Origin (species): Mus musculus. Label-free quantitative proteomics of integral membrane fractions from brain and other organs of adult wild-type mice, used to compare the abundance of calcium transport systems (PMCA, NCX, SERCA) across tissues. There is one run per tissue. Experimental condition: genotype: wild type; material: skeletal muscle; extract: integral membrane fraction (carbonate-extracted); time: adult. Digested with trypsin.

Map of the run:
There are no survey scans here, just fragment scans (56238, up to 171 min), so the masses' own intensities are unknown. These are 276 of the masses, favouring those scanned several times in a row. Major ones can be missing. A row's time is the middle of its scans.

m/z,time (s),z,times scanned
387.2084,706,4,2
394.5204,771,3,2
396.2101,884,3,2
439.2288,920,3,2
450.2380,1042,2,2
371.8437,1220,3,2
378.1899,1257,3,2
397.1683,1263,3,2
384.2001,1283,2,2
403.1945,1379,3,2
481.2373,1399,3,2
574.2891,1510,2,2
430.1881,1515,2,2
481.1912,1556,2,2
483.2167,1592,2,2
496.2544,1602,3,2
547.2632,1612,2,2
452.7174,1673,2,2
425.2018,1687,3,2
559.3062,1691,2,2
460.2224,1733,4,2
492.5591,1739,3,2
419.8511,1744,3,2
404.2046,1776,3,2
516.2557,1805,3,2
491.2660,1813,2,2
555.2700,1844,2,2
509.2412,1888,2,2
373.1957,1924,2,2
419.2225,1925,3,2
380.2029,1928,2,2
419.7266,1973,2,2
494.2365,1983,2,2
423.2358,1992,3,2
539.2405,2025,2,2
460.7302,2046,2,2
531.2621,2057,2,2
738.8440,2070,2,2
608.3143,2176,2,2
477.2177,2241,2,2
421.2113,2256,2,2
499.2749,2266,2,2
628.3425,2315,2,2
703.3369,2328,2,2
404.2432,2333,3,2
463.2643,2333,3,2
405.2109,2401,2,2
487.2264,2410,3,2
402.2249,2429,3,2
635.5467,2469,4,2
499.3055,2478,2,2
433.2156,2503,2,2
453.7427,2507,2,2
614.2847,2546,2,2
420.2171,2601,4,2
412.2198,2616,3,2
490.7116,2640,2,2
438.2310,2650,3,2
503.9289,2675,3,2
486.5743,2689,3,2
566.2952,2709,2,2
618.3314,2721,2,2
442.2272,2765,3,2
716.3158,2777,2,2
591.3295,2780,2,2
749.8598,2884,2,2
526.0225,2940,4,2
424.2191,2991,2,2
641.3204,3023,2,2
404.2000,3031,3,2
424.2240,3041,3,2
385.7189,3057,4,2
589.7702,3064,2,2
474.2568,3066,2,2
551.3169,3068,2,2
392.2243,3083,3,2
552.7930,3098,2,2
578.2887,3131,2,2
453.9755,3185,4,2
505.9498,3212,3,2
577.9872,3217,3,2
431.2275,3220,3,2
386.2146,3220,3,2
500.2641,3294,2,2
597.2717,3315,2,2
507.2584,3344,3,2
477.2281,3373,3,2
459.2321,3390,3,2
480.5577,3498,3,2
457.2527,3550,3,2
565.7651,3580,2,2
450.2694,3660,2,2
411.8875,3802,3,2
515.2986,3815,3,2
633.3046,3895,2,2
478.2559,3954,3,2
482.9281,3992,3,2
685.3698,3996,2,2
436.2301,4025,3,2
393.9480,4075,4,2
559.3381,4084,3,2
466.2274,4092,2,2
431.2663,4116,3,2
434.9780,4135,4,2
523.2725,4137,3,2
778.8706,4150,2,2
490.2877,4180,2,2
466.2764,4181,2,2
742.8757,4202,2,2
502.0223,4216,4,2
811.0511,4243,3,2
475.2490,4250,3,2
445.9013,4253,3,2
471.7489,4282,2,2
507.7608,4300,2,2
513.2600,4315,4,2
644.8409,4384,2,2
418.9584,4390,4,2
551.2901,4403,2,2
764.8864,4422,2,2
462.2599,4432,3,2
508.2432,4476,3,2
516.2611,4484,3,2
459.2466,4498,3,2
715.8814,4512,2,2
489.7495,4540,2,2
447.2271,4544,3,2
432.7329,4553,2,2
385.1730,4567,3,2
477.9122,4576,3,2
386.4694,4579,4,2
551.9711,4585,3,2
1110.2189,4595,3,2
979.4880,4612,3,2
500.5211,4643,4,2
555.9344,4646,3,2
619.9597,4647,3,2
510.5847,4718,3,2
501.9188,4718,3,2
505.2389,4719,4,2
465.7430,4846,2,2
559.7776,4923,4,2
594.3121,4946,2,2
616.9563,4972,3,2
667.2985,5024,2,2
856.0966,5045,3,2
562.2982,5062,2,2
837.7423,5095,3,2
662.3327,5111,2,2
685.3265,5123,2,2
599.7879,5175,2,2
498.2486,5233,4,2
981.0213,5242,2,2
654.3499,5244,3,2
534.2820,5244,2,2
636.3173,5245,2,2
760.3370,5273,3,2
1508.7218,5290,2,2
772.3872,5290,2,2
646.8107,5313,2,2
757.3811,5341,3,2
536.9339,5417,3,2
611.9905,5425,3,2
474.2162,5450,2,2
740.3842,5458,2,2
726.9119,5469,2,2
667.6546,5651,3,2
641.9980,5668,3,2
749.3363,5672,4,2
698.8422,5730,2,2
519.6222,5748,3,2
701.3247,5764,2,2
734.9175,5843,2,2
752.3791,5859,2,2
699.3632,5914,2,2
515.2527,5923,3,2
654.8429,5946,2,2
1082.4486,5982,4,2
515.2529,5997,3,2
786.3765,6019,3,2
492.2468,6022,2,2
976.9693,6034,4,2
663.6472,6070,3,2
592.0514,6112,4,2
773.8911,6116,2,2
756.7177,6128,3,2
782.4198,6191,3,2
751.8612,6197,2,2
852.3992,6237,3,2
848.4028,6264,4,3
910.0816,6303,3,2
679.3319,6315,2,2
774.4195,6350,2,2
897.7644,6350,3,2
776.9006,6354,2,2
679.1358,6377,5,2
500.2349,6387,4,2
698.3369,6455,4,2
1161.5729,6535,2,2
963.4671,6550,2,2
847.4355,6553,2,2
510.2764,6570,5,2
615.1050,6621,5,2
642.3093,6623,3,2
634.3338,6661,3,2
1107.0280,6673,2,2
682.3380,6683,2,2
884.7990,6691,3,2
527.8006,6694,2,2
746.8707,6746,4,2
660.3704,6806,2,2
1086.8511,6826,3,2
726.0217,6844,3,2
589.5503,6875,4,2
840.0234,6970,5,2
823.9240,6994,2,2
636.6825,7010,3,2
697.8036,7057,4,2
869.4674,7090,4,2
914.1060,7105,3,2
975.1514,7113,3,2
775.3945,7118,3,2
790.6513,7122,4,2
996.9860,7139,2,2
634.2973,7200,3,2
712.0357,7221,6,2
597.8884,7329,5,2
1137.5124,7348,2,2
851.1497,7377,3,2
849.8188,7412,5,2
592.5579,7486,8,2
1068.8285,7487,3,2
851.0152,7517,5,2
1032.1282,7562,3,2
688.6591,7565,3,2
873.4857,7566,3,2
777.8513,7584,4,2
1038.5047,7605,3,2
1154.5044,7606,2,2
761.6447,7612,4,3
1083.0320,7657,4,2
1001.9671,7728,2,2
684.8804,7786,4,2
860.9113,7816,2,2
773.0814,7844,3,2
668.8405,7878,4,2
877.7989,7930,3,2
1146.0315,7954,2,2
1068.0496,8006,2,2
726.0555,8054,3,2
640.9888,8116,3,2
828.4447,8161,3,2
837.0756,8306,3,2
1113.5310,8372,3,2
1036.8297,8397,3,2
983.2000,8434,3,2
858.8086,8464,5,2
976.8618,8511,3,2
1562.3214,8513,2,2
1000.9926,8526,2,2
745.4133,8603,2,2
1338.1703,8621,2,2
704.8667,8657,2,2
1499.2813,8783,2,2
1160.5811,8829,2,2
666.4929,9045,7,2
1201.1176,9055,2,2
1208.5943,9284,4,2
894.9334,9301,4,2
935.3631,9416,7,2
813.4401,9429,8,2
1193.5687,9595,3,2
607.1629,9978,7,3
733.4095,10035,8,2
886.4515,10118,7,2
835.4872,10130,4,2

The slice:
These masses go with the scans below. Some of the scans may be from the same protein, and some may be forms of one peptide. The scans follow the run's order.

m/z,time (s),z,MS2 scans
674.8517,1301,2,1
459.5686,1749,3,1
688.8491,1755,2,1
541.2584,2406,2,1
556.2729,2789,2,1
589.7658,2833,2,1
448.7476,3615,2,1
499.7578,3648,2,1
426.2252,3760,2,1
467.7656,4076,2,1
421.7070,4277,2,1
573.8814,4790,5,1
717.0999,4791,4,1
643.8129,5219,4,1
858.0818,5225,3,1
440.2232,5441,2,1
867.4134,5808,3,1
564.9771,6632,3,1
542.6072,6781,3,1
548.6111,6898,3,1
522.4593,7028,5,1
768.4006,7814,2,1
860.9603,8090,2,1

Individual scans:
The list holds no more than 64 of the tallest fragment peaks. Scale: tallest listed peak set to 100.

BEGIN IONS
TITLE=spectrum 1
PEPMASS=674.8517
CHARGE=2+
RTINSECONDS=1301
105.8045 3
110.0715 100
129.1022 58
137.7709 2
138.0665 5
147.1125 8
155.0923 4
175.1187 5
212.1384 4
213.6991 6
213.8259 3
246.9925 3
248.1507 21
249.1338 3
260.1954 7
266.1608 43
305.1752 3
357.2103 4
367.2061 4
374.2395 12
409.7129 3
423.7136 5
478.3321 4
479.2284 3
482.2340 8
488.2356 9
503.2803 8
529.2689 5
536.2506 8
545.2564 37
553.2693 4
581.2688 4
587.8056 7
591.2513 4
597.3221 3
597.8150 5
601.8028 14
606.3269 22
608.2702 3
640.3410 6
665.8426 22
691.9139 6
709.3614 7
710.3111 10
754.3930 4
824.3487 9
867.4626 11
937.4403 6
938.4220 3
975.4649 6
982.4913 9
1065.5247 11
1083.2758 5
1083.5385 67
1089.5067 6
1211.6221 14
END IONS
Peptide call: HKTDLNHENLK
ID confidence: firm
Source protein: Creatine kinase M-type (Ckm, P07310)
Peaks accounted for: 147.1125 is y1 +K; 260.1954 is y2 +L; 374.2395 is y3 +N; 503.2803 is y4 +E; 640.3410 is y5 +H; 754.3930 is y6 +N; 867.4626 is y7 +L; 982.4913 is y8 +D; 1083.5385 is y9 +T; 1211.6221 is y10 +K; 606.3269 is y10²⁺; 266.1608 is b2 +HK; 367.2061 is b3 +T; 482.2340 is b4 +D; 709.3614 is b6 +LN; 423.7136 is b7²⁺ +H; 975.4649 is b8 +E; 488.2356 is b8²⁺; 1089.5067 is b9 +N; 545.2564 is b9²⁺; 601.8028 is b10²⁺ +L; 129.1022 is y1-H2O; 357.2103 is y3-NH3; 1065.5247 is y9-H2O; 597.3221 is y10-H2O²⁺; 597.8150 is y10-NH3²⁺; 248.1507 is b2-H2O; 249.1338 is b2-NH3; 479.2284 is b8-H2O²⁺; 536.2506 is b9-H2O²⁺; 665.8426 is p-H2O²⁺; 110.0715 is imm(H)

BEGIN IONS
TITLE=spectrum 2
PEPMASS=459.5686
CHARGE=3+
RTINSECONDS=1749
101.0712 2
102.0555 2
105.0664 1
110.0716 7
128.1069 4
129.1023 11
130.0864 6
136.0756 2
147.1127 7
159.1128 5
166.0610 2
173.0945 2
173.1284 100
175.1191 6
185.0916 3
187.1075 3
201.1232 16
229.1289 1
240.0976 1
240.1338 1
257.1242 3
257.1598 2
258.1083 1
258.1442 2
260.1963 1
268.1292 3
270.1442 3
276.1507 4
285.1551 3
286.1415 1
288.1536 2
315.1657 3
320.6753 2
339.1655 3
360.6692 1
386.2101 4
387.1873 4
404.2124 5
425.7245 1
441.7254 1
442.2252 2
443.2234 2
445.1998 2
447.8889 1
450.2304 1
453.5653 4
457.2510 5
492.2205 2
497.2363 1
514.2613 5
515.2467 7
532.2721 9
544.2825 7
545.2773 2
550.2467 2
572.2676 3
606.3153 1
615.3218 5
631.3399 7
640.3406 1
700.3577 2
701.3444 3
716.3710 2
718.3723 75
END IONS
Peptide call: [Formyl]-HKTDLNHENLK
ID confidence: speculative
Source protein: Creatine kinase M-type (Ckm, P07310), if the peptide is right
Peaks accounted for: 147.1127 is y1 +K; 260.1963 is y2 +L; 640.3406 is y5 +HEN; 320.6753 is y5²⁺; 166.0610 is b1 +[Formyl]-H; 129.1023 is y1-H2O; 130.0864 is y1-NH3; 425.7245 is y7-NH3²⁺; 492.2205 is b4-H2O; 360.6692 is b6-NH3²⁺; 550.2467 is b9-H2O²⁺; 453.5653 is p-H2O³⁺; 102.0555 is imm(E); 110.0716 is imm(H)

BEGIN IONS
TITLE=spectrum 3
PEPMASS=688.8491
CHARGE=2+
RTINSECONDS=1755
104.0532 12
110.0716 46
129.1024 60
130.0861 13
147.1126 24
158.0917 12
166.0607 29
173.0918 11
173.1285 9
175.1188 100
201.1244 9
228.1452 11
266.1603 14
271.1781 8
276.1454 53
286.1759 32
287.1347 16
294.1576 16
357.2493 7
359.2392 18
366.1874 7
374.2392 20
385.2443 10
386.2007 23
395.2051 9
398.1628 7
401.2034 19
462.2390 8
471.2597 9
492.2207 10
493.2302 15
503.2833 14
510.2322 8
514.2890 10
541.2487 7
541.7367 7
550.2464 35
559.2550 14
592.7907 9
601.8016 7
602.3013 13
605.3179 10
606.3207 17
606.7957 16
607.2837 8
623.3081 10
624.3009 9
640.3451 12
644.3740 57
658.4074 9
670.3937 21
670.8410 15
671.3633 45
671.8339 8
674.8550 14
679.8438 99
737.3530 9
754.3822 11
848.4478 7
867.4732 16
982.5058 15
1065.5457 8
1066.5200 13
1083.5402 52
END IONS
Against scan 1, the neutral mass is about 27.99 Da heavier. Shared peaks include scan 1's y3, y4, y5, y6, y7, y8, y9 and y10²⁺. Moved by the same mass, divided by the ion's charge: scan 1's b2 to 294.1576, b3 to 395.2051, b4 to 510.2322, b6 to 737.3530, b9²⁺ to 559.2550.
Peptide call: [Formyl]-HKTDLNHENLK
ID confidence: good
Source protein: Creatine kinase M-type (Ckm, P07310)
Peaks accounted for: 147.1126 is y1 +K; 374.2392 is y3 +NL; 503.2833 is y4 +E; 640.3451 is y5 +H; 754.3822 is y6 +N; 867.4732 is y7 +L; 982.5058 is y8 +D; 1083.5402 is y9 +T; 606.3207 is y10²⁺ +K; 166.0607 is b1 +[Formyl]-H; 294.1576 is b2 +K; 395.2051 is b3 +T; 510.2322 is b4 +D; 623.3081 is b5 +L; 737.3530 is b6 +N; 559.2550 is b9²⁺ +HEN; 129.1024 is y1-H2O; 130.0861 is y1-NH3; 1065.5457 is y9-H2O; 1066.5200 is y9-NH3; 276.1454 is b2-H2O; 492.2207 is b4-H2O; 493.2302 is b8-H2O²⁺; 550.2464 is b9-H2O²⁺; 606.7957 is b10-H2O²⁺; 607.2837 is b10-NH3²⁺; 266.1603 is a2; 679.8438 is p-H2O²⁺; 110.0716 is imm(H)

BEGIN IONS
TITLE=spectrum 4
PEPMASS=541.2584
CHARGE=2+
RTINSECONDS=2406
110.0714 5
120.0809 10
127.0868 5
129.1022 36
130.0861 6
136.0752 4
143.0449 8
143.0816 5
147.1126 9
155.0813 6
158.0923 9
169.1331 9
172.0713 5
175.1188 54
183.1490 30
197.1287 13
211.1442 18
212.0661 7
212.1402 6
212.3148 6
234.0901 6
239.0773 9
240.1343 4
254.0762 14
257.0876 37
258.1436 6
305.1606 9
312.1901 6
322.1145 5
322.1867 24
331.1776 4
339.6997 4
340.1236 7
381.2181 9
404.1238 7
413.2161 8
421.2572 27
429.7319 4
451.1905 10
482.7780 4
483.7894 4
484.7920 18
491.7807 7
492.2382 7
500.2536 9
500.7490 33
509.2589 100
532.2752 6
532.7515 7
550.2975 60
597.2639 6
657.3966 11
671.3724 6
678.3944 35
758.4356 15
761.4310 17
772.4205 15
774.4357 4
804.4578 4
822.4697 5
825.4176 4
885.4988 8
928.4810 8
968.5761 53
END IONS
Peptide call: [Formyl]-GGNM[Oxidation]KEVFR
ID confidence: good
Source protein: Creatine kinase M-type (Ckm, P07310)
Peaks accounted for: 175.1188 is y1 +R; 322.1867 is y2 +F; 421.2572 is y3 +V; 550.2975 is y4 +E; 678.3944 is y5 +K; 339.6997 is y5²⁺; 413.2161 is y6²⁺ +M[Oxidation]; 143.0449 is b2 +[Formyl]-GG; 257.0876 is b3 +N; 404.1238 is b4 +M[Oxidation]; 158.0923 is y1-NH3; 305.1606 is y2-NH3; 761.4310 is y6-CH4SO; 381.2181 is y6-CH4SO²⁺; 239.0773 is b3-H2O; 340.1236 is b4-CH4SO; 597.2639 is b6-CH4SO; 509.2589 is p-CH4SO²⁺; 120.0809 is imm(F)

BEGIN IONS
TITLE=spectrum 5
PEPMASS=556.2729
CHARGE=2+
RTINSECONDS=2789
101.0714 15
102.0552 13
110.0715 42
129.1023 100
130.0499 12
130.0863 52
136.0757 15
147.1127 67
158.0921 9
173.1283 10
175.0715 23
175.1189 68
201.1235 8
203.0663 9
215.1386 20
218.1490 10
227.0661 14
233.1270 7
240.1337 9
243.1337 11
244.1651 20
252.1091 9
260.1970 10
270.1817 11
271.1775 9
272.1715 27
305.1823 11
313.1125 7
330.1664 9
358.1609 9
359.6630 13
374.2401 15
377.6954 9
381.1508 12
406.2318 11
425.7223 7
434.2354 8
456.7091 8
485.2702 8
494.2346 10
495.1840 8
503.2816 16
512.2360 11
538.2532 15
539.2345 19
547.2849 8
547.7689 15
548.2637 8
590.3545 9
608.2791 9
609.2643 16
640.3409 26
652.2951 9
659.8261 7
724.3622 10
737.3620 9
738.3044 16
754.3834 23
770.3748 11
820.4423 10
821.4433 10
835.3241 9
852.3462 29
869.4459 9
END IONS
Relative to scan 3, this peptide measures about 265.15 Da lighter. The peaks in common include scan 3's y1, y3, y4, y5 and y6. Moved by the same mass: scan 3's b3 to 130.0499 (b1 here), b5 to 358.1609 (b3 here).
Peptide call: [Formyl]-TDLNHENLK
ID confidence: good
Source protein: Creatine kinase M-type (Ckm, P07310)
Peaks accounted for: 147.1127 is y1 +K; 260.1970 is y2 +L; 374.2401 is y3 +N; 503.2816 is y4 +E; 640.3409 is y5 +H; 754.3834 is y6 +N; 377.6954 is y6²⁺; 434.2354 is y7²⁺ +L; 130.0499 is b1 +[Formyl]-T; 358.1609 is b3 +DL; 609.2643 is b5 +NH; 738.3044 is b6 +E; 852.3462 is b7 +N; 129.1023 is y1-H2O; 130.0863 is y1-NH3; 485.2702 is y4-H2O; 737.3620 is y6-NH3; 425.7223 is y7-NH3²⁺; 227.0661 is b2-H2O; 835.3241 is b7-NH3; 102.0552 is a1; 330.1664 is a3; 252.1091 is NH internal; 381.1508 is NHE internal; 494.2346 is LNHE internal; 110.0715 is imm(H)

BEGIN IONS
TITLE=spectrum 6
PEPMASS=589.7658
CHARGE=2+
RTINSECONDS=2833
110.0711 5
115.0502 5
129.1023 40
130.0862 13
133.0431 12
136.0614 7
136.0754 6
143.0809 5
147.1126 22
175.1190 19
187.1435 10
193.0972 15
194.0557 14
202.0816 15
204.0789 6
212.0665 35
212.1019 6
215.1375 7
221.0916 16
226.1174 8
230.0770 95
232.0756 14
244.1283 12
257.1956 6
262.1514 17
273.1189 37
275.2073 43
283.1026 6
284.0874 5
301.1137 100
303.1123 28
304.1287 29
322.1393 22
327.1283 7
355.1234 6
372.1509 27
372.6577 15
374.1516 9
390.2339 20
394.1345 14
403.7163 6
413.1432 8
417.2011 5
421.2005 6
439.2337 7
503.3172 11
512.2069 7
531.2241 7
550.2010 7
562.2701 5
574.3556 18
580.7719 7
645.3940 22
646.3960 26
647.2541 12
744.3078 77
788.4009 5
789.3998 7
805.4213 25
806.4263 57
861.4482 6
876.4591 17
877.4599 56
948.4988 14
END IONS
Peptide call: GYTLPPHC[Trioxidation]SR
ID confidence: good
Source protein: Creatine kinase M-type (Ckm, P07310)
Peaks accounted for: 175.1190 is y1 +R; 262.1514 is y2 +S; 413.1432 is y3 +C[Trioxidation]; 550.2010 is y4 +H; 647.2541 is y5 +P; 744.3078 is y6 +P; 372.6577 is y6²⁺; 221.0916 is b2 +GY; 322.1393 is b3 +T; 304.1287 is b3-H2O; 193.0972 is a2; 110.0711 is imm(H); 136.0754 is imm(Y)

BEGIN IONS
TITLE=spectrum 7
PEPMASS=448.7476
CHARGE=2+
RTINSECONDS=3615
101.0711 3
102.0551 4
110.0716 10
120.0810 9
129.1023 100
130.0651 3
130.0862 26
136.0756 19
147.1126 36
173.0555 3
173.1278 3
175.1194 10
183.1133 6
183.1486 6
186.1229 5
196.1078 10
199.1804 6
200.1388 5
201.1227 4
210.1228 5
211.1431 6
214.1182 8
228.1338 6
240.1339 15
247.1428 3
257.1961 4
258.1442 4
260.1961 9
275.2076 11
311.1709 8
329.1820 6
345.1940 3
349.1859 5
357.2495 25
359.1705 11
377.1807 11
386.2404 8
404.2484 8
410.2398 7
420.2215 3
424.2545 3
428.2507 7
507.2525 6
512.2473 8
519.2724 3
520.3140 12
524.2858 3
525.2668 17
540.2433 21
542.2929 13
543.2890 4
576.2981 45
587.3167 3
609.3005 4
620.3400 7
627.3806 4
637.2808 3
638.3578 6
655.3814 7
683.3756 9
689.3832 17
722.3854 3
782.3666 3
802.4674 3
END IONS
Peptide call: [Formyl]-GKYYPLK
ID confidence: good
Source protein: Creatine kinase M-type (Ckm, P07310)
Peaks accounted for: 147.1126 is y1 +K; 260.1961 is y2 +L; 357.2495 is y3 +P; 520.3140 is y4 +Y; 683.3756 is y5 +Y; 214.1182 is b2 +[Formyl]-GK; 377.1807 is b3 +Y; 540.2433 is b4 +Y; 129.1023 is y1-H2O; 130.0862 is y1-NH3; 196.1078 is b2-H2O; 359.1705 is b3-H2O; 186.1229 is a2; 349.1859 is a3; 512.2473 is a4; 136.0756 is imm(Y)

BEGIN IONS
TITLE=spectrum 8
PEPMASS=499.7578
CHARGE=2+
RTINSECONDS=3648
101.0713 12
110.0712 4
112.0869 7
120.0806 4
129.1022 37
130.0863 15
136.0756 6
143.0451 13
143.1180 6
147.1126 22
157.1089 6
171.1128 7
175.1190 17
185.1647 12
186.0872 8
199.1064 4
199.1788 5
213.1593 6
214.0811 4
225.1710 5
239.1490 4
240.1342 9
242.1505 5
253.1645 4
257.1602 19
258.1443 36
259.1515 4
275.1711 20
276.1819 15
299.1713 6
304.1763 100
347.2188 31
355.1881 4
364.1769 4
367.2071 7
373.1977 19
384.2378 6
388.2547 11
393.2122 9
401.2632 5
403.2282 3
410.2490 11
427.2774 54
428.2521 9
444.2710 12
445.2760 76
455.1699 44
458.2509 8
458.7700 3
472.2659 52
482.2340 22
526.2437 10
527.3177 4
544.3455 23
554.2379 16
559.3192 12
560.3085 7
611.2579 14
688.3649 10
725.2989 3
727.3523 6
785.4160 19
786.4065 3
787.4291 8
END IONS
Peptide call: RFC[Trioxidation]VGLQK
ID confidence: good
Source protein: Creatine kinase M-type (Ckm, P07310)
Peaks accounted for: 147.1126 is y1 +K; 275.1711 is y2 +Q; 388.2547 is y3 +L; 445.2760 is y4 +G; 544.3455 is y5 +V; 304.1763 is b2 +RF; 455.1699 is b3 +C[Trioxidation]; 554.2379 is b4 +V; 611.2579 is b5 +G; 129.1022 is y1-H2O; 130.0863 is y1-NH3; 257.1602 is y2-H2O; 258.1443 is y2-NH3; 428.2521 is y4-NH3; 527.3177 is y5-NH3; 276.1819 is a2; 526.2437 is a4; 143.1180 is GL-CO internal; 171.1128 is GL internal; 242.1505 is LQ internal; 299.1713 is GLQ internal; 101.0713 is imm(Q); 112.0869 is imm(R-NH3); 120.0806 is imm(F)

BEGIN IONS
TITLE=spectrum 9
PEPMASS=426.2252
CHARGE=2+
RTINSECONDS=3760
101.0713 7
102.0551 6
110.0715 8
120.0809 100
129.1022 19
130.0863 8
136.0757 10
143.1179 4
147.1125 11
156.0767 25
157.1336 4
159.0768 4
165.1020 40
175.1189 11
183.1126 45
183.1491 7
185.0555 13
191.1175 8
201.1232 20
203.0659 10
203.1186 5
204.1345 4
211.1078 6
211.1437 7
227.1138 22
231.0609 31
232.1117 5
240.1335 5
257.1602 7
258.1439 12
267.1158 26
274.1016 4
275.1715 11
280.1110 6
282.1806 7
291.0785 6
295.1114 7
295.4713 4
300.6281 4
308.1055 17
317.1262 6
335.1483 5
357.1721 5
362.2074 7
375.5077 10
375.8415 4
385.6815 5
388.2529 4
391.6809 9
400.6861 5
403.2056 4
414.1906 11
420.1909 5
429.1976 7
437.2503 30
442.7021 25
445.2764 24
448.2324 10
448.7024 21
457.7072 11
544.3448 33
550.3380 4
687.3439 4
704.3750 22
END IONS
Relative to scan 8, the neutral mass is about 147.07 Da lighter. Shared peaks include scan 8's y1, y2, y3, y4 and y5. Shifted by that mass: that scan's b3 to 308.1055 (b2 here).
Peptide call: FC[Carbamidomethyl]VGLQK
ID confidence: firm
Source protein: Creatine kinase M-type (Ckm, P07310)
Peaks accounted for: 147.1125 is y1 +K; 275.1715 is y2 +Q; 388.2529 is y3 +L; 445.2764 is y4 +G; 544.3448 is y5 +V; 704.3750 is y6 +C[Carbamidomethyl]; 308.1055 is b2 +FC[Carbamidomethyl]; 129.1022 is y1-H2O; 130.0863 is y1-NH3; 257.1602 is y2-H2O; 258.1439 is y2-NH3; 687.3439 is y6-NH3; 280.1110 is a2; 317.1262 is C[Carbamidomethyl]VG internal; 101.0713 is imm(Q); 120.0809 is imm(F)

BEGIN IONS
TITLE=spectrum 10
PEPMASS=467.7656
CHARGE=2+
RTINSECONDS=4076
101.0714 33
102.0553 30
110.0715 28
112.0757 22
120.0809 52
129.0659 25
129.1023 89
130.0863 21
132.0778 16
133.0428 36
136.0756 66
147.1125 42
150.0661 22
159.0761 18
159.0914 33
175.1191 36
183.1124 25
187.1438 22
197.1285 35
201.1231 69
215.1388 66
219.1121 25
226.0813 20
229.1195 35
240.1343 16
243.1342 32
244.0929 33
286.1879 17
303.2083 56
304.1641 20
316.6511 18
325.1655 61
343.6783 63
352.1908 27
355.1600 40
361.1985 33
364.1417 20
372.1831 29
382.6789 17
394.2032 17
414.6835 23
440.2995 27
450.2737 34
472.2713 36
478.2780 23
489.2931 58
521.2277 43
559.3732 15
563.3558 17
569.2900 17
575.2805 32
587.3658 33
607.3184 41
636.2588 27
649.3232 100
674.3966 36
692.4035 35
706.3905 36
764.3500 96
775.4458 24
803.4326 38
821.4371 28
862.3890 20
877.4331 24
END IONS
Peptide call: IEEIFK[Formyl]K
ID confidence: good
Source protein: Creatine kinase M-type (Ckm, P07310)
Peaks accounted for: 147.1125 is y1 +K; 303.2083 is y2 +K[Formyl]; 450.2737 is y3 +F; 563.3558 is y4 +I; 692.4035 is y5 +E; 821.4371 is y6 +E; 243.1342 is b2 +IE; 372.1831 is b3 +E; 129.1023 is y1-H2O; 130.0863 is y1-NH3; 674.3966 is y5-H2O; 803.4326 is y6-H2O; 215.1388 is a2; 102.0553 is imm(E); 120.0809 is imm(F)

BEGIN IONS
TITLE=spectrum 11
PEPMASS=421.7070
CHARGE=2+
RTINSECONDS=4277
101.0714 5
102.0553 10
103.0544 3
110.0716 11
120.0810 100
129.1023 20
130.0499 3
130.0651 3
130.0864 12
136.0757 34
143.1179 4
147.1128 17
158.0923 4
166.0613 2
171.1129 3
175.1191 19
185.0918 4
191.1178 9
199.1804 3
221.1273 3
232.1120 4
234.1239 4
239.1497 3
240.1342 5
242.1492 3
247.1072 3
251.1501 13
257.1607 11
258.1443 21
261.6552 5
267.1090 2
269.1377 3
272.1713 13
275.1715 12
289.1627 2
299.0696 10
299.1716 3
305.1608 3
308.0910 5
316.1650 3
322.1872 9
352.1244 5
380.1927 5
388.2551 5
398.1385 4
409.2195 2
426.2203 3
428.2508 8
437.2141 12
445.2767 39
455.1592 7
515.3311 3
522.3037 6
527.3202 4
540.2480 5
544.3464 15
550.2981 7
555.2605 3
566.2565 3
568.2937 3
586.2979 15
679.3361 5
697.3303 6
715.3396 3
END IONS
Against scan 9, this peptide measures about 9.04 Da lighter. Recurring here: scan 9's y1, y2, y3, y4 and y5. Shifted by that mass: scan 9's b2 to 299.0696.
Peptide call: FC[Trioxidation]VGLQK
ID confidence: good
Source protein: Creatine kinase M-type (Ckm, P07310)
Peaks accounted for: 147.1128 is y1 +K; 275.1715 is y2 +Q; 388.2551 is y3 +L; 445.2767 is y4 +G; 544.3464 is y5 +V; 299.0696 is b2 +FC[Trioxidation]; 398.1385 is b3 +V; 455.1592 is b4 +G; 129.1023 is y1-H2O; 130.0864 is y1-NH3; 257.1607 is y2-H2O; 258.1443 is y2-NH3; 428.2508 is y4-NH3; 527.3202 is y5-NH3; 143.1179 is GL-CO internal; 171.1129 is GL internal; 242.1492 is LQ internal; 299.1716 is GLQ internal; 308.0910 is C[Trioxidation]VG internal; 101.0714 is imm(Q); 120.0810 is imm(F)

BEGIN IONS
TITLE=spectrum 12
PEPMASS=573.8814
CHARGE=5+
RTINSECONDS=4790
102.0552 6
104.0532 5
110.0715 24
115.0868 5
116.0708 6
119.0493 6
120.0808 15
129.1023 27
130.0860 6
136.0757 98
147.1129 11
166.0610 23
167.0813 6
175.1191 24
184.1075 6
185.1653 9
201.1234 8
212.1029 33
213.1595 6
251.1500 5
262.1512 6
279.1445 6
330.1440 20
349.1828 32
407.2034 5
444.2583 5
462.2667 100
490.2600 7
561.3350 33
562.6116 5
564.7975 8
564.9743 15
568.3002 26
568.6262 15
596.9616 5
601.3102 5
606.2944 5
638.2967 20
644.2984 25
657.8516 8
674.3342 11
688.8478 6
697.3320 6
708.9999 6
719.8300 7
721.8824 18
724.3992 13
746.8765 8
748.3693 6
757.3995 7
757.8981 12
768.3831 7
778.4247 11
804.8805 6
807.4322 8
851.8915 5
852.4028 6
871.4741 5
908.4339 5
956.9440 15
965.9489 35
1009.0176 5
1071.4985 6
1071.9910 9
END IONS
Peptide call: [Formyl]-HKTDLNHENLKGGDDLDPNYVLSSR
ID confidence: fair
Source protein: Creatine kinase M-type (Ckm, P07310), if the peptide is right
Peaks accounted for: 175.1191 is y1 +R; 262.1512 is y2 +S; 349.1828 is y3 +S; 462.2667 is y4 +L; 561.3350 is y5 +V; 724.3992 is y6 +Y; 697.3320 is y12²⁺; 166.0610 is b1 +[Formyl]-H; 851.8915 is b15²⁺; 908.4339 is b16²⁺ +L; 965.9489 is b17²⁺ +D; 644.2984 is b17³⁺; 1071.4985 is b19²⁺ +PN; 444.2583 is y4-H2O; 956.9440 is b17-H2O²⁺; 184.1075 is PN-CO internal; 185.1653 is VL-CO internal; 201.1234 is LS internal; 212.1029 is PN internal; 213.1595 is VL internal; 102.0552 is imm(E); 110.0715 is imm(H); 136.0757 is imm(Y); 1071.9910 is b19²⁺ 13C

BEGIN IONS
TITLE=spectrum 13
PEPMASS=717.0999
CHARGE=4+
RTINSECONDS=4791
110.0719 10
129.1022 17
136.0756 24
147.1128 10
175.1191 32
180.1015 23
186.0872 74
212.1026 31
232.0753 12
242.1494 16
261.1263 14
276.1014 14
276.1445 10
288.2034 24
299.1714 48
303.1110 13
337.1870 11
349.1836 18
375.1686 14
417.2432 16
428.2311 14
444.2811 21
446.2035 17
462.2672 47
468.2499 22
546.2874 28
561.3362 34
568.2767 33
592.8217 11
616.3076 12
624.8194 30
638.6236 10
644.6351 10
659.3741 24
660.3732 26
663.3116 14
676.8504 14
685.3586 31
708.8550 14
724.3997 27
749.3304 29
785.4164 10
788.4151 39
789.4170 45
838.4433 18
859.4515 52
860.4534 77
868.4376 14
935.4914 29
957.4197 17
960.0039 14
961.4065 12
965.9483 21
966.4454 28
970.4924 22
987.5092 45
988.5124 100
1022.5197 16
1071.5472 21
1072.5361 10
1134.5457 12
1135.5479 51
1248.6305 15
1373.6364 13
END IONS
Peptide call: [Formyl]-HKTDLNHENLKGGDDLDPNYVLSSR
ID confidence: speculative
Source protein: Creatine kinase M-type (Ckm, P07310), if the peptide is right
Peaks accounted for: 175.1191 is y1 +R; 349.1836 is y3 +SS; 462.2672 is y4 +L; 561.3362 is y5 +V; 724.3997 is y6 +Y; 838.4433 is y7 +N; 935.4914 is y8 +P; 468.2499 is y8²⁺; 965.9483 is b17²⁺; 276.1445 is b2-H2O; 110.0719 is imm(H); 136.0756 is imm(Y); 966.4454 is b17²⁺ 13C

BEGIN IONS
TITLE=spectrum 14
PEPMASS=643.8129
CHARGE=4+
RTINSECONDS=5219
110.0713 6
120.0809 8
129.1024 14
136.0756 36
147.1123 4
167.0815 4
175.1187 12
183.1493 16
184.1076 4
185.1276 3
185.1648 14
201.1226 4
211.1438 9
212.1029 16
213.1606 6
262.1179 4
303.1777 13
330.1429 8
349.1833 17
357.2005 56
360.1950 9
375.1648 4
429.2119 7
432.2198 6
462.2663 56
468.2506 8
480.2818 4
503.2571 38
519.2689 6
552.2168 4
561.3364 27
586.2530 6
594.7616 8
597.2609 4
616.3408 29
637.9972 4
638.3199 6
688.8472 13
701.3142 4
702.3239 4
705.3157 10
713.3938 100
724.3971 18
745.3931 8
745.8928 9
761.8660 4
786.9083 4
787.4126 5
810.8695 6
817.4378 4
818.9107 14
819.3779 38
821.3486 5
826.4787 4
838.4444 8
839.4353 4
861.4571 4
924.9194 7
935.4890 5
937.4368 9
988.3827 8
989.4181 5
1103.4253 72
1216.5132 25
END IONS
Peptide call: TDLNHENLKGGDDLDPNYVLSSR
ID confidence: good
Source protein: Creatine kinase M-type (Ckm, P07310)
Peaks accounted for: 175.1187 is y1 +R; 349.1833 is y3 +SS; 462.2663 is y4 +L; 561.3364 is y5 +V; 724.3971 is y6 +Y; 838.4444 is y7 +N; 935.4890 is y8 +P; 468.2506 is y8²⁺; 937.4368 is b8; 705.3157 is b13²⁺; 761.8660 is b14²⁺ +L; 819.3779 is b15²⁺ +D; 924.9194 is b17²⁺ +PN; 810.8695 is b15-NH3²⁺; 375.1648 is PNY internal; 110.0713 is imm(H); 136.0756 is imm(Y)

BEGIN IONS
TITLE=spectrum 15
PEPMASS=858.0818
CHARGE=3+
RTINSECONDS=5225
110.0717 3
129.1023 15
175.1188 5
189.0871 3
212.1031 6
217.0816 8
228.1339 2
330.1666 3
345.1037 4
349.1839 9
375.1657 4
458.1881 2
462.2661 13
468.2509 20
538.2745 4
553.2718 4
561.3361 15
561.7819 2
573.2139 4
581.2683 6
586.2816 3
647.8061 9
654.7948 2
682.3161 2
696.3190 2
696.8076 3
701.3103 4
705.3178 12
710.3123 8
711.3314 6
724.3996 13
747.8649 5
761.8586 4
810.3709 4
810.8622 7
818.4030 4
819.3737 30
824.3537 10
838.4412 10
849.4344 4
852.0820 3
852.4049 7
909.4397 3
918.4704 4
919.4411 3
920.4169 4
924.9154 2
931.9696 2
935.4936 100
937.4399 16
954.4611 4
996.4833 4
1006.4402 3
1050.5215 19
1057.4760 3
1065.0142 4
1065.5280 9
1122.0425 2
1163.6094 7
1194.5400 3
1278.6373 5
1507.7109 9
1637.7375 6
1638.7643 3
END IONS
The same neutral mass as scan 14, in a different charge state and at about the same time. The peaks in common include that scan's y1, y3, y4, y5, y6, y7, y8 and y8²⁺.
Peptide call: TDLNHENLKGGDDLDPNYVLSSR
ID confidence: firm
Source protein: Creatine kinase M-type (Ckm, P07310)
Peaks accounted for: 175.1188 is y1 +R; 349.1839 is y3 +SS; 462.2661 is y4 +L; 561.3361 is y5 +V; 724.3996 is y6 +Y; 838.4412 is y7 +N; 935.4936 is y8 +P; 468.2509 is y8²⁺; 1050.5215 is y9 +D; 1163.6094 is y10 +L; 1278.6373 is y11 +D; 1507.7109 is y14 +GGD; 818.4030 is y15²⁺ +K; 931.9696 is y17²⁺ +NL; 996.4833 is y18²⁺ +E; 1065.0142 is y19²⁺ +H; 1122.0425 is y20²⁺ +N; 217.0816 is b2 +TD; 330.1666 is b3 +L; 581.2683 is b5 +NH; 710.3123 is b6 +E; 824.3537 is b7 +N; 937.4399 is b8 +L; 1065.5280 is b9 +K; 561.7819 is b10²⁺ +G; 647.8061 is b12²⁺ +GD; 705.3178 is b13²⁺ +D; 761.8586 is b14²⁺ +L; 1637.7375 is b15 +D; 819.3737 is b15²⁺; 924.9154 is b17²⁺ +PN; 1006.4402 is b18²⁺ +Y; 918.4704 is y8-NH3; 920.4169 is b8-NH3; 553.2718 is b10-NH3²⁺; 696.3190 is b13-H2O²⁺; 696.8076 is b13-NH3²⁺; 810.3709 is b15-H2O²⁺; 810.8622 is b15-NH3²⁺; 189.0871 is a2; 682.3161 is a6; 909.4397 is a8; 852.0820 is p-H2O³⁺; 852.4049 is p-NH3³⁺; 212.1031 is PN internal; 228.1339 is LN internal; 345.1037 is GGDD internal; 375.1657 is PNY internal; 110.0717 is imm(H)

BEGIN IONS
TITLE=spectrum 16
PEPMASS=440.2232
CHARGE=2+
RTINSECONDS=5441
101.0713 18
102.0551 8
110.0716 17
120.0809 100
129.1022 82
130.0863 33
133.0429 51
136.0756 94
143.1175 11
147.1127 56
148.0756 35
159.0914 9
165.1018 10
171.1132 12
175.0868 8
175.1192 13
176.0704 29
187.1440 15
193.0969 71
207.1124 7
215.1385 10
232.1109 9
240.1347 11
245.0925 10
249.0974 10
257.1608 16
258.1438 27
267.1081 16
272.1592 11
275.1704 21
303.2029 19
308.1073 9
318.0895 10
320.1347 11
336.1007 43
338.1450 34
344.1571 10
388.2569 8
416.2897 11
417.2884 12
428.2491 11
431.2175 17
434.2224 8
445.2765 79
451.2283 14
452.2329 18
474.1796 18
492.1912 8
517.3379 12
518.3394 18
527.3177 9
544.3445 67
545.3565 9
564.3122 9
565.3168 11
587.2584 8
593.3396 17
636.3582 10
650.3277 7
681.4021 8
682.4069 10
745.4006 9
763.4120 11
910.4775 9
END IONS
Against scan 9, this peptide measures about 28.00 Da heavier. Shared peaks include scan 9's y1, y2, y3, y4 and y5. Shifted by that mass: scan 9's b2 to 336.1007.
Peptide call: [Formyl]-FC[Carbamidomethyl]VGLQK
ID confidence: good
Source protein: Creatine kinase M-type (Ckm, P07310)
Peaks accounted for: 147.1127 is y1 +K; 275.1704 is y2 +Q; 388.2569 is y3 +L; 445.2765 is y4 +G; 544.3445 is y5 +V; 176.0704 is b1 +[Formyl]-F; 336.1007 is b2 +C[Carbamidomethyl]; 492.1912 is b4 +VG; 129.1022 is y1-H2O; 130.0863 is y1-NH3; 257.1608 is y2-H2O; 258.1438 is y2-NH3; 428.2491 is y4-NH3; 527.3177 is y5-NH3; 318.0895 is b2-H2O; 474.1796 is b4-H2O; 587.2584 is b5-H2O; 148.0756 is a1; 308.1073 is a2; 431.2175 is p-H2O²⁺; 143.1175 is GL-CO internal; 171.1132 is GL internal; 101.0713 is imm(Q); 120.0809 is imm(F); 133.0429 is imm(C(cam))

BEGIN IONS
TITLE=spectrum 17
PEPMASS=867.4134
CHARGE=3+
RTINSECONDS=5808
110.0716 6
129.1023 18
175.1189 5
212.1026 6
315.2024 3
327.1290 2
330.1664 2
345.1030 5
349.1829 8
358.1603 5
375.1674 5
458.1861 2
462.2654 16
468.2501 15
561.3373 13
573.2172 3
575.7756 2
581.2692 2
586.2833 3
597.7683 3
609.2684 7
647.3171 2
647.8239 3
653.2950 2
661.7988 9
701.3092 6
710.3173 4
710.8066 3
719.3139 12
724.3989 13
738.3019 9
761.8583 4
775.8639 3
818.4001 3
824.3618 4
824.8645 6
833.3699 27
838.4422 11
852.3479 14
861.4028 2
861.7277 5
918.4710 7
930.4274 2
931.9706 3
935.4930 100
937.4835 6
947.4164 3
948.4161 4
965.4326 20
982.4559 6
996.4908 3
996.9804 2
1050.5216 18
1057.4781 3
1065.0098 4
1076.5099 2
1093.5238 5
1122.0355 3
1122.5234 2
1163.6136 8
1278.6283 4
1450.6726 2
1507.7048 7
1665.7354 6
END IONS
Against scan 15, the neutral mass is about 27.99 Da heavier. Recurring here: scan 15's y10, y11, y14, y15²⁺, y17²⁺, y18²⁺, y19²⁺ and y20²⁺. Shifted by that mass: scan 15's b3 to 358.1603, b5 to 609.2684, b6 to 738.3019, b7 to 852.3479, b8 to 965.4326.
Peptide call: [Formyl]-TDLNHENLKGGDDLDPNYVLSSR
ID confidence: good
Source protein: Creatine kinase M-type (Ckm, P07310)
Peaks accounted for: 175.1189 is y1 +R; 349.1829 is y3 +SS; 462.2654 is y4 +L; 561.3373 is y5 +V; 724.3989 is y6 +Y; 838.4422 is y7 +N; 935.4930 is y8 +P; 468.2501 is y8²⁺; 1050.5216 is y9 +D; 1163.6136 is y10 +L; 1278.6283 is y11 +D; 1450.6726 is y13 +GD; 1507.7048 is y14 +G; 818.4001 is y15²⁺ +K; 931.9706 is y17²⁺ +NL; 996.4908 is y18²⁺ +E; 1065.0098 is y19²⁺ +H; 1122.0355 is y20²⁺ +N; 358.1603 is b3 +[Formyl]-TDL; 609.2684 is b5 +NH; 738.3019 is b6 +E; 852.3479 is b7 +N; 965.4326 is b8 +L; 1093.5238 is b9 +K; 575.7756 is b10²⁺ +G; 661.7988 is b12²⁺ +GD; 719.3139 is b13²⁺ +D; 775.8639 is b14²⁺ +L; 1665.7354 is b15 +D; 833.3699 is b15²⁺; 918.4710 is y8-NH3; 947.4164 is b8-H2O; 948.4161 is b8-NH3; 1076.5099 is b9-NH3; 653.2950 is b12-NH3²⁺; 710.3173 is b13-H2O²⁺; 710.8066 is b13-NH3²⁺; 824.3618 is b15-H2O²⁺; 824.8645 is b15-NH3²⁺; 330.1664 is a3; 581.2692 is a5; 861.4028 is p-H2O³⁺; 861.7277 is p-NH3³⁺; 212.1026 is PN internal; 327.1290 is DPN internal; 345.1030 is GGDD internal; 375.1674 is PNY internal; 110.0716 is imm(H)

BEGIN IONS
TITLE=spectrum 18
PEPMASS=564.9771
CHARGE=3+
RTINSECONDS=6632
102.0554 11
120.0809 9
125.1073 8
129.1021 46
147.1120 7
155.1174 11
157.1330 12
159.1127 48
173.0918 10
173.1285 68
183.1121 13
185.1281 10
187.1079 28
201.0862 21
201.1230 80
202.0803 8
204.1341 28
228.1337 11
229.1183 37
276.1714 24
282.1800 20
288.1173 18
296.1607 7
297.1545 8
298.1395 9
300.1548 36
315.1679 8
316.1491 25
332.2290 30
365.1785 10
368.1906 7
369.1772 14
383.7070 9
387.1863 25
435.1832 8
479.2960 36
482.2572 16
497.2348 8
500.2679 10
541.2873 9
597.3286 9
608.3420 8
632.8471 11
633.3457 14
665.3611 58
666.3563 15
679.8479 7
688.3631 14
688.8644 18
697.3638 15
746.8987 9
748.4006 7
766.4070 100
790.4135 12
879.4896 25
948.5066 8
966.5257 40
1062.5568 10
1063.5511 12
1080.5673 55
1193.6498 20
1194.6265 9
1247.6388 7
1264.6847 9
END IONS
Peptide call: LSVEALNSLTGEFKGK
ID confidence: firm
Source protein: Creatine kinase M-type (Ckm, P07310)
Peaks accounted for: 147.1120 is y1 +K; 204.1341 is y2 +G; 332.2290 is y3 +K; 479.2960 is y4 +F; 608.3420 is y5 +E; 665.3611 is y6 +G; 766.4070 is y7 +T; 383.7070 is y7²⁺; 879.4896 is y8 +L; 966.5257 is y9 +S; 1080.5673 is y10 +N; 1193.6498 is y11 +L; 597.3286 is y11²⁺; 1264.6847 is y12 +A; 632.8471 is y12²⁺; 697.3638 is y13²⁺ +E; 746.8987 is y14²⁺ +V; 790.4135 is y15²⁺ +S; 201.1230 is b2 +LS; 500.2679 is b5 +VEA; 129.1021 is y1-H2O; 187.1079 is y2-NH3; 296.1607 is y5-NH3²⁺; 748.4006 is y7-H2O; 948.5066 is y9-H2O; 1062.5568 is y10-H2O; 1063.5511 is y10-NH3; 688.3631 is y13-H2O²⁺; 183.1121 is b2-H2O; 282.1800 is b3-H2O; 482.2572 is b5-H2O; 173.1285 is a2; 157.1330 is AL-CO internal; 173.0918 is EA-CO internal; 185.1281 is AL internal; 201.0862 is EA internal; 202.0803 is NS internal; 228.1337 is LN internal; 229.1183 is VE internal; 276.1714 is FK internal; 288.1173 is TGE internal; 297.1545 is LNS-H2O internal; 298.1395 is SVE-H2O internal; 300.1548 is VEA internal; 315.1679 is LNS internal; 316.1491 is SVE internal; 387.1863 is SVEA internal; 435.1832 is TGEF internal; 102.0554 is imm(E); 120.0809 is imm(F); 633.3457 is y12²⁺ 13C; 688.8644 is y13-H2O²⁺ 13C

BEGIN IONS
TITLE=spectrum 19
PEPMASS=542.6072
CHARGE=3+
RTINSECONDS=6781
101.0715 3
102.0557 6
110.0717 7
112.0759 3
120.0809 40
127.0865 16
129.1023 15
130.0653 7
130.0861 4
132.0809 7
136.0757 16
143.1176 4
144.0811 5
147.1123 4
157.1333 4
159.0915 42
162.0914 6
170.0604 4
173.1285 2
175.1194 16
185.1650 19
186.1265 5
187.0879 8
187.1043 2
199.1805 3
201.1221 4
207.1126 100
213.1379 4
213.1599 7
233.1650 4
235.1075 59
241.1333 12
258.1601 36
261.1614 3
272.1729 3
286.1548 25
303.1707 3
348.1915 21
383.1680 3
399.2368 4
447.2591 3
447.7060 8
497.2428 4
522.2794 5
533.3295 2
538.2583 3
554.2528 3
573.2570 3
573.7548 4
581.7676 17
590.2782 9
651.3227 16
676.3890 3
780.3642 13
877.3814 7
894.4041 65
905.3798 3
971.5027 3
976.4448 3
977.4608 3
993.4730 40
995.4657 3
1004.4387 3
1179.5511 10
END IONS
Peptide call: SFLVWVNEED[Dehydrated]HLR
ID confidence: good
Source protein: Creatine kinase M-type (Ckm, P07310)
Peaks accounted for: 175.1194 is y1 +R; 213.1379 is y3²⁺ +HL; 522.2794 is y4 +D[Dehydrated]; 651.3227 is y5 +E; 780.3642 is y6 +E; 894.4041 is y7 +N; 447.7060 is y7²⁺; 993.4730 is y8 +V; 497.2428 is y8²⁺; 1179.5511 is y9 +W; 590.2782 is y9²⁺; 235.1075 is b2 +SF; 348.1915 is b3 +L; 447.2591 is b4 +V; 877.3814 is y7-NH3; 976.4448 is y8-NH3; 581.7676 is y9-NH3²⁺; 207.1126 is a2; 185.1650 is LV-CO internal; 213.1599 is LV internal; 233.1650 is FL-CO internal; 258.1601 is VW-CO internal; 261.1614 is FL internal; 286.1548 is VW internal; 399.2368 is LVW internal; 102.0557 is imm(E); 110.0717 is imm(H); 120.0809 is imm(F); 159.0915 is imm(W)

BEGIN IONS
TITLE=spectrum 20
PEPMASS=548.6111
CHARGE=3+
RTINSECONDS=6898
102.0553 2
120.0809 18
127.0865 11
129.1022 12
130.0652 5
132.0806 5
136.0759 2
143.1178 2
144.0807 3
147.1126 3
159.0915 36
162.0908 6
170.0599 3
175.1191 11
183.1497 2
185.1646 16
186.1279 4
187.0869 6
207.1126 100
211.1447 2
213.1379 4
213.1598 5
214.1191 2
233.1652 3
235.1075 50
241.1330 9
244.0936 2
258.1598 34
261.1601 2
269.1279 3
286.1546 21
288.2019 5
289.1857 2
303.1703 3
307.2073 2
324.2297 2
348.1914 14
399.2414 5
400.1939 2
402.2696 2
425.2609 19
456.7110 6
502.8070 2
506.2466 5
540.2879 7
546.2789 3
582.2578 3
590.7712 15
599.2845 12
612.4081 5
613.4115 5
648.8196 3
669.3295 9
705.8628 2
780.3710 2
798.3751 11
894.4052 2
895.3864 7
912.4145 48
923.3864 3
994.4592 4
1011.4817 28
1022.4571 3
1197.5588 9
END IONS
Compared with scan 19, the neutral mass is about 18.01 Da heavier. Recurring here: that scan's b2, b3 and y1. Shifted by that mass, divided by the ion's charge: that scan's y4 to 540.2879, y5 to 669.3295, y6 to 798.3751, y7 to 912.4145, y7²⁺ to 456.7110.
Peptide call: SFLVWVNEEDHLR
ID confidence: firm
Source protein: Creatine kinase M-type (Ckm, P07310)
Peaks accounted for: 175.1191 is y1 +R; 288.2019 is y2 +L; 425.2609 is y3 +H; 540.2879 is y4 +D; 669.3295 is y5 +E; 798.3751 is y6 +E; 912.4145 is y7 +N; 456.7110 is y7²⁺; 1011.4817 is y8 +V; 506.2466 is y8²⁺; 1197.5588 is y9 +W; 599.2845 is y9²⁺; 648.8196 is y10²⁺ +V; 235.1075 is b2 +SF; 348.1914 is b3 +L; 894.4052 is y7-H2O; 895.3864 is y7-NH3; 994.4592 is y8-NH3; 590.7712 is y9-NH3²⁺; 207.1126 is a2; 185.1646 is LV-CO internal; 213.1598 is LV internal; 214.1191 is VN internal; 233.1652 is FL-CO internal; 244.0936 is NE internal; 258.1598 is VW-CO internal; 261.1601 is FL internal; 286.1546 is VW internal; 399.2414 is LVW internal; 400.1939 is WVN internal; 102.0553 is imm(E); 120.0809 is imm(F); 159.0915 is imm(W)

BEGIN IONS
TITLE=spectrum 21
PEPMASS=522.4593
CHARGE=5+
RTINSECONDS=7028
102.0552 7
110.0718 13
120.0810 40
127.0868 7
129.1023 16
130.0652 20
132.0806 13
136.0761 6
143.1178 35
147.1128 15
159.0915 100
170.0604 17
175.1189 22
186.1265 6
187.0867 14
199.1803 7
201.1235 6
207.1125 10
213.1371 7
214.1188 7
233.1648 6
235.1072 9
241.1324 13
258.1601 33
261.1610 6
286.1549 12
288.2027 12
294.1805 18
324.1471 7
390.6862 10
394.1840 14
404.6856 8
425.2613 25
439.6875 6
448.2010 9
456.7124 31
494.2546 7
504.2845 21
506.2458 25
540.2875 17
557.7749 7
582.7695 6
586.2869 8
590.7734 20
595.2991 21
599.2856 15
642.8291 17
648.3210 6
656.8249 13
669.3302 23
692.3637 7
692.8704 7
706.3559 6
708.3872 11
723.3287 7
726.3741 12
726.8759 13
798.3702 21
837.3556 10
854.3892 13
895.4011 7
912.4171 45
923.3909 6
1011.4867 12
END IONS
Against scan 20, this peptide measures about 964.45 Da heavier. Shared peaks include scan 20's y4, y5, y6, y7, y7²⁺, y8, y8²⁺ and y9²⁺.
Peptide call: GIWHNDNKSFLVWVNEEDHLR
ID confidence: firm
Source protein: Creatine kinase M-type (Ckm, P07310)
Peaks accounted for: 175.1189 is y1 +R; 288.2027 is y2 +L; 425.2613 is y3 +H; 213.1371 is y3²⁺; 540.2875 is y4 +D; 669.3302 is y5 +E; 798.3702 is y6 +E; 912.4171 is y7 +N; 456.7124 is y7²⁺; 1011.4867 is y8 +V; 506.2458 is y8²⁺; 599.2856 is y9²⁺ +W; 494.2546 is b4; 837.3556 is b7 +NDN; 656.8249 is b11²⁺; 706.3559 is b12²⁺ +V; 390.6862 is y6-H2O²⁺; 448.2010 is y7-NH3²⁺; 590.7734 is y9-NH3²⁺; 143.1178 is a2; 207.1125 is SF-CO internal; 214.1188 is VN internal; 233.1648 is FL-CO internal; 235.1072 is SF internal; 258.1601 is VW-CO internal; 261.1610 is FL internal; 286.1549 is VW internal; 324.1471 is WH internal; 102.0552 is imm(E); 110.0718 is imm(H); 120.0810 is imm(F); 159.0915 is imm(W)

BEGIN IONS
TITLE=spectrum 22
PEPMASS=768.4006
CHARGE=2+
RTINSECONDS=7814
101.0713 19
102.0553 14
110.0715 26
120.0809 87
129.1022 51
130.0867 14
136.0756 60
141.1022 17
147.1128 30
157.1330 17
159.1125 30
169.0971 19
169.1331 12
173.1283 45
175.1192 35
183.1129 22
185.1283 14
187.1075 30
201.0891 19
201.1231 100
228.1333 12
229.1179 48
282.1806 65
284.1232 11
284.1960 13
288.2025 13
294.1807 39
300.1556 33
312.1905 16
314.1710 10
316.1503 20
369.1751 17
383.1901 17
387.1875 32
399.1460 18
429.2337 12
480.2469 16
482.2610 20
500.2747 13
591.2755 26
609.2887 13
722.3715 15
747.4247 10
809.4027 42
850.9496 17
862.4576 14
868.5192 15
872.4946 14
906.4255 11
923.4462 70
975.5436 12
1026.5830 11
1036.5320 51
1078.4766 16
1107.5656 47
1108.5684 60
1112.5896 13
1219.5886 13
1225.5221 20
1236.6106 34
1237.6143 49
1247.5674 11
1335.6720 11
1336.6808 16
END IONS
Relative to scan 18, the neutral mass is about 157.12 Da lighter. Recurring here: scan 18's b2, b5 and y1. Moved by the same mass: that scan's y7 to 609.2887 (y5 here), y8 to 722.3715 (y6 here), y9 to 809.4027 (y7 here), y10 to 923.4462 (y8 here), y11 to 1036.5320 (y9 here).
Peptide call: LSVEALNSLT[Formyl]GEFK
ID confidence: good
Source protein: Creatine kinase M-type (Ckm, P07310)
Peaks accounted for: 147.1128 is y1 +K; 294.1807 is y2 +F; 480.2469 is y4 +GE; 609.2887 is y5 +T[Formyl]; 722.3715 is y6 +L; 809.4027 is y7 +S; 923.4462 is y8 +N; 1036.5320 is y9 +L; 1107.5656 is y10 +A; 1236.6106 is y11 +E; 1335.6720 is y12 +V; 201.1231 is b2 +LS; 429.2337 is b4 +VE; 500.2747 is b5 +A; 129.1022 is y1-H2O; 130.0867 is y1-NH3; 591.2755 is y5-H2O; 906.4255 is y8-NH3; 1219.5886 is y11-NH3; 183.1129 is b2-H2O; 282.1806 is b3-H2O; 482.2610 is b5-H2O; 173.1283 is a2; 157.1330 is AL-CO internal; 159.1125 is SV-CO internal; 169.0971 is SV-H2O internal; 185.1283 is AL internal; 187.1075 is SV internal; 228.1333 is LN internal; 229.1179 is VE internal; 300.1556 is VEA internal; 314.1710 is EAL internal; 316.1503 is SVE internal; 387.1875 is SVEA internal; 102.0553 is imm(E); 120.0809 is imm(F); 1108.5684 is y10 13C; 1237.6143 is y11 13C; 1336.6808 is y12 13C

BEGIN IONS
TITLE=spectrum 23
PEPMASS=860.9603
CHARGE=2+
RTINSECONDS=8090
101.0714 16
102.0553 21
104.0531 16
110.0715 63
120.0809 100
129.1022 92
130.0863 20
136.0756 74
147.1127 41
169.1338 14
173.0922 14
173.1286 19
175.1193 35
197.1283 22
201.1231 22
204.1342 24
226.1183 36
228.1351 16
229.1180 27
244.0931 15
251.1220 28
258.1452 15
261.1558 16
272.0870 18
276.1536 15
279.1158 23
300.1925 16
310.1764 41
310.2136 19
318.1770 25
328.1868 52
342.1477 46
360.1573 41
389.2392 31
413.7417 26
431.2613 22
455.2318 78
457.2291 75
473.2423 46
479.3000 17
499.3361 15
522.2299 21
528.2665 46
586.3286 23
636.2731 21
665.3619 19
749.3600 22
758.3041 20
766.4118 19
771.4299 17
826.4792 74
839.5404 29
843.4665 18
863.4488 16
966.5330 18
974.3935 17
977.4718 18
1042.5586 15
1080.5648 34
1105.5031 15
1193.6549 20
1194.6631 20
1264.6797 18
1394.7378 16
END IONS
Compared with scan 18, this peptide measures about 28.00 Da heavier. Recurring here: that scan's y2, y4, y6, y7, y9, y10, y11 and y12. Shifted by that mass: scan 18's b2 to 229.1180, b5 to 528.2665.
Peptide call: [Formyl]-LSVEALNSLTGEFKGK
ID confidence: good
Source protein: Creatine kinase M-type (Ckm, P07310)
Peaks accounted for: 147.1127 is y1 +K; 204.1342 is y2 +G; 479.3000 is y4 +FK; 665.3619 is y6 +GE; 766.4118 is y7 +T; 966.5330 is y9 +SL; 1080.5648 is y10 +N; 1193.6549 is y11 +L; 1264.6797 is y12 +A; 229.1180 is b2 +[Formyl]-LS; 328.1868 is b3 +V; 457.2291 is b4 +E; 528.2665 is b5 +A; 129.1022 is y1-H2O; 130.0863 is y1-NH3; 310.1764 is b3-H2O; 201.1231 is a2; 300.1925 is a3; 102.0553 is imm(E); 120.0809 is imm(F); 1194.6631 is y11 13C

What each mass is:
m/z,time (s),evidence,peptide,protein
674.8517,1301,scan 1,HKTDLNHENLK,Ckm
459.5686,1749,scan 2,[Formyl]-HKTDLNHENLK (only a guess),"Ckm, if the peptide is right"
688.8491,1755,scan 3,[Formyl]-HKTDLNHENLK,Ckm
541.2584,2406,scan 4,[Formyl]-GGNM[Oxidation]KEVFR,Ckm
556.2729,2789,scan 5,[Formyl]-TDLNHENLK,Ckm
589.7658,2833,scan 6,GYTLPPHC[Trioxidation]SR,Ckm
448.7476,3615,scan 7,[Formyl]-GKYYPLK,Ckm
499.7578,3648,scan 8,RFC[Trioxidation]VGLQK,Ckm
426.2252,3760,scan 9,FC[Carbamidomethyl]VGLQK,Ckm
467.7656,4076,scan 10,IEEIFK[Formyl]K,Ckm
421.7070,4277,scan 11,FC[Trioxidation]VGLQK,Ckm
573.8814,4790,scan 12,[Formyl]-HKTDLNHENLKGGDDLDPNYVLSSR (uncertain),"Ckm, if the peptide is right"
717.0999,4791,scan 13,[Formyl]-HKTDLNHENLKGGDDLDPNYVLSSR (only a guess),"Ckm, if the peptide is right"
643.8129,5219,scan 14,TDLNHENLKGGDDLDPNYVLSSR,Ckm
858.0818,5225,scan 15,TDLNHENLKGGDDLDPNYVLSSR,Ckm
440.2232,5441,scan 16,[Formyl]-FC[Carbamidomethyl]VGLQK,Ckm
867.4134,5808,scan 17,[Formyl]-TDLNHENLKGGDDLDPNYVLSSR,Ckm
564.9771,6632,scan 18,LSVEALNSLTGEFKGK,Ckm
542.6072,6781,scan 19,SFLVWVNEED[Dehydrated]HLR,Ckm
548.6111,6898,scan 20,SFLVWVNEEDHLR,Ckm
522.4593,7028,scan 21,GIWHNDNKSFLVWVNEEDHLR,Ckm
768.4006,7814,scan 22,LSVEALNSLT[Formyl]GEFK,Ckm
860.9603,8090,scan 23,[Formyl]-LSVEALNSLTGEFKGK,Ckm

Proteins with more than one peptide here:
- Scans 1, 3, 4, 5, 6, 7, 8, 9, 10, 11, 14, 15, 16, 17, 18, 19, 20, 21, 22 and 23: 13 peptides of Creatine kinase M-type (Ckm, P07310). These scans cover residues 106-130, 139-148, 157-177, 216-236 and 243-266 of its 381 residues. Scans 2, 12 and 13 may belong here too.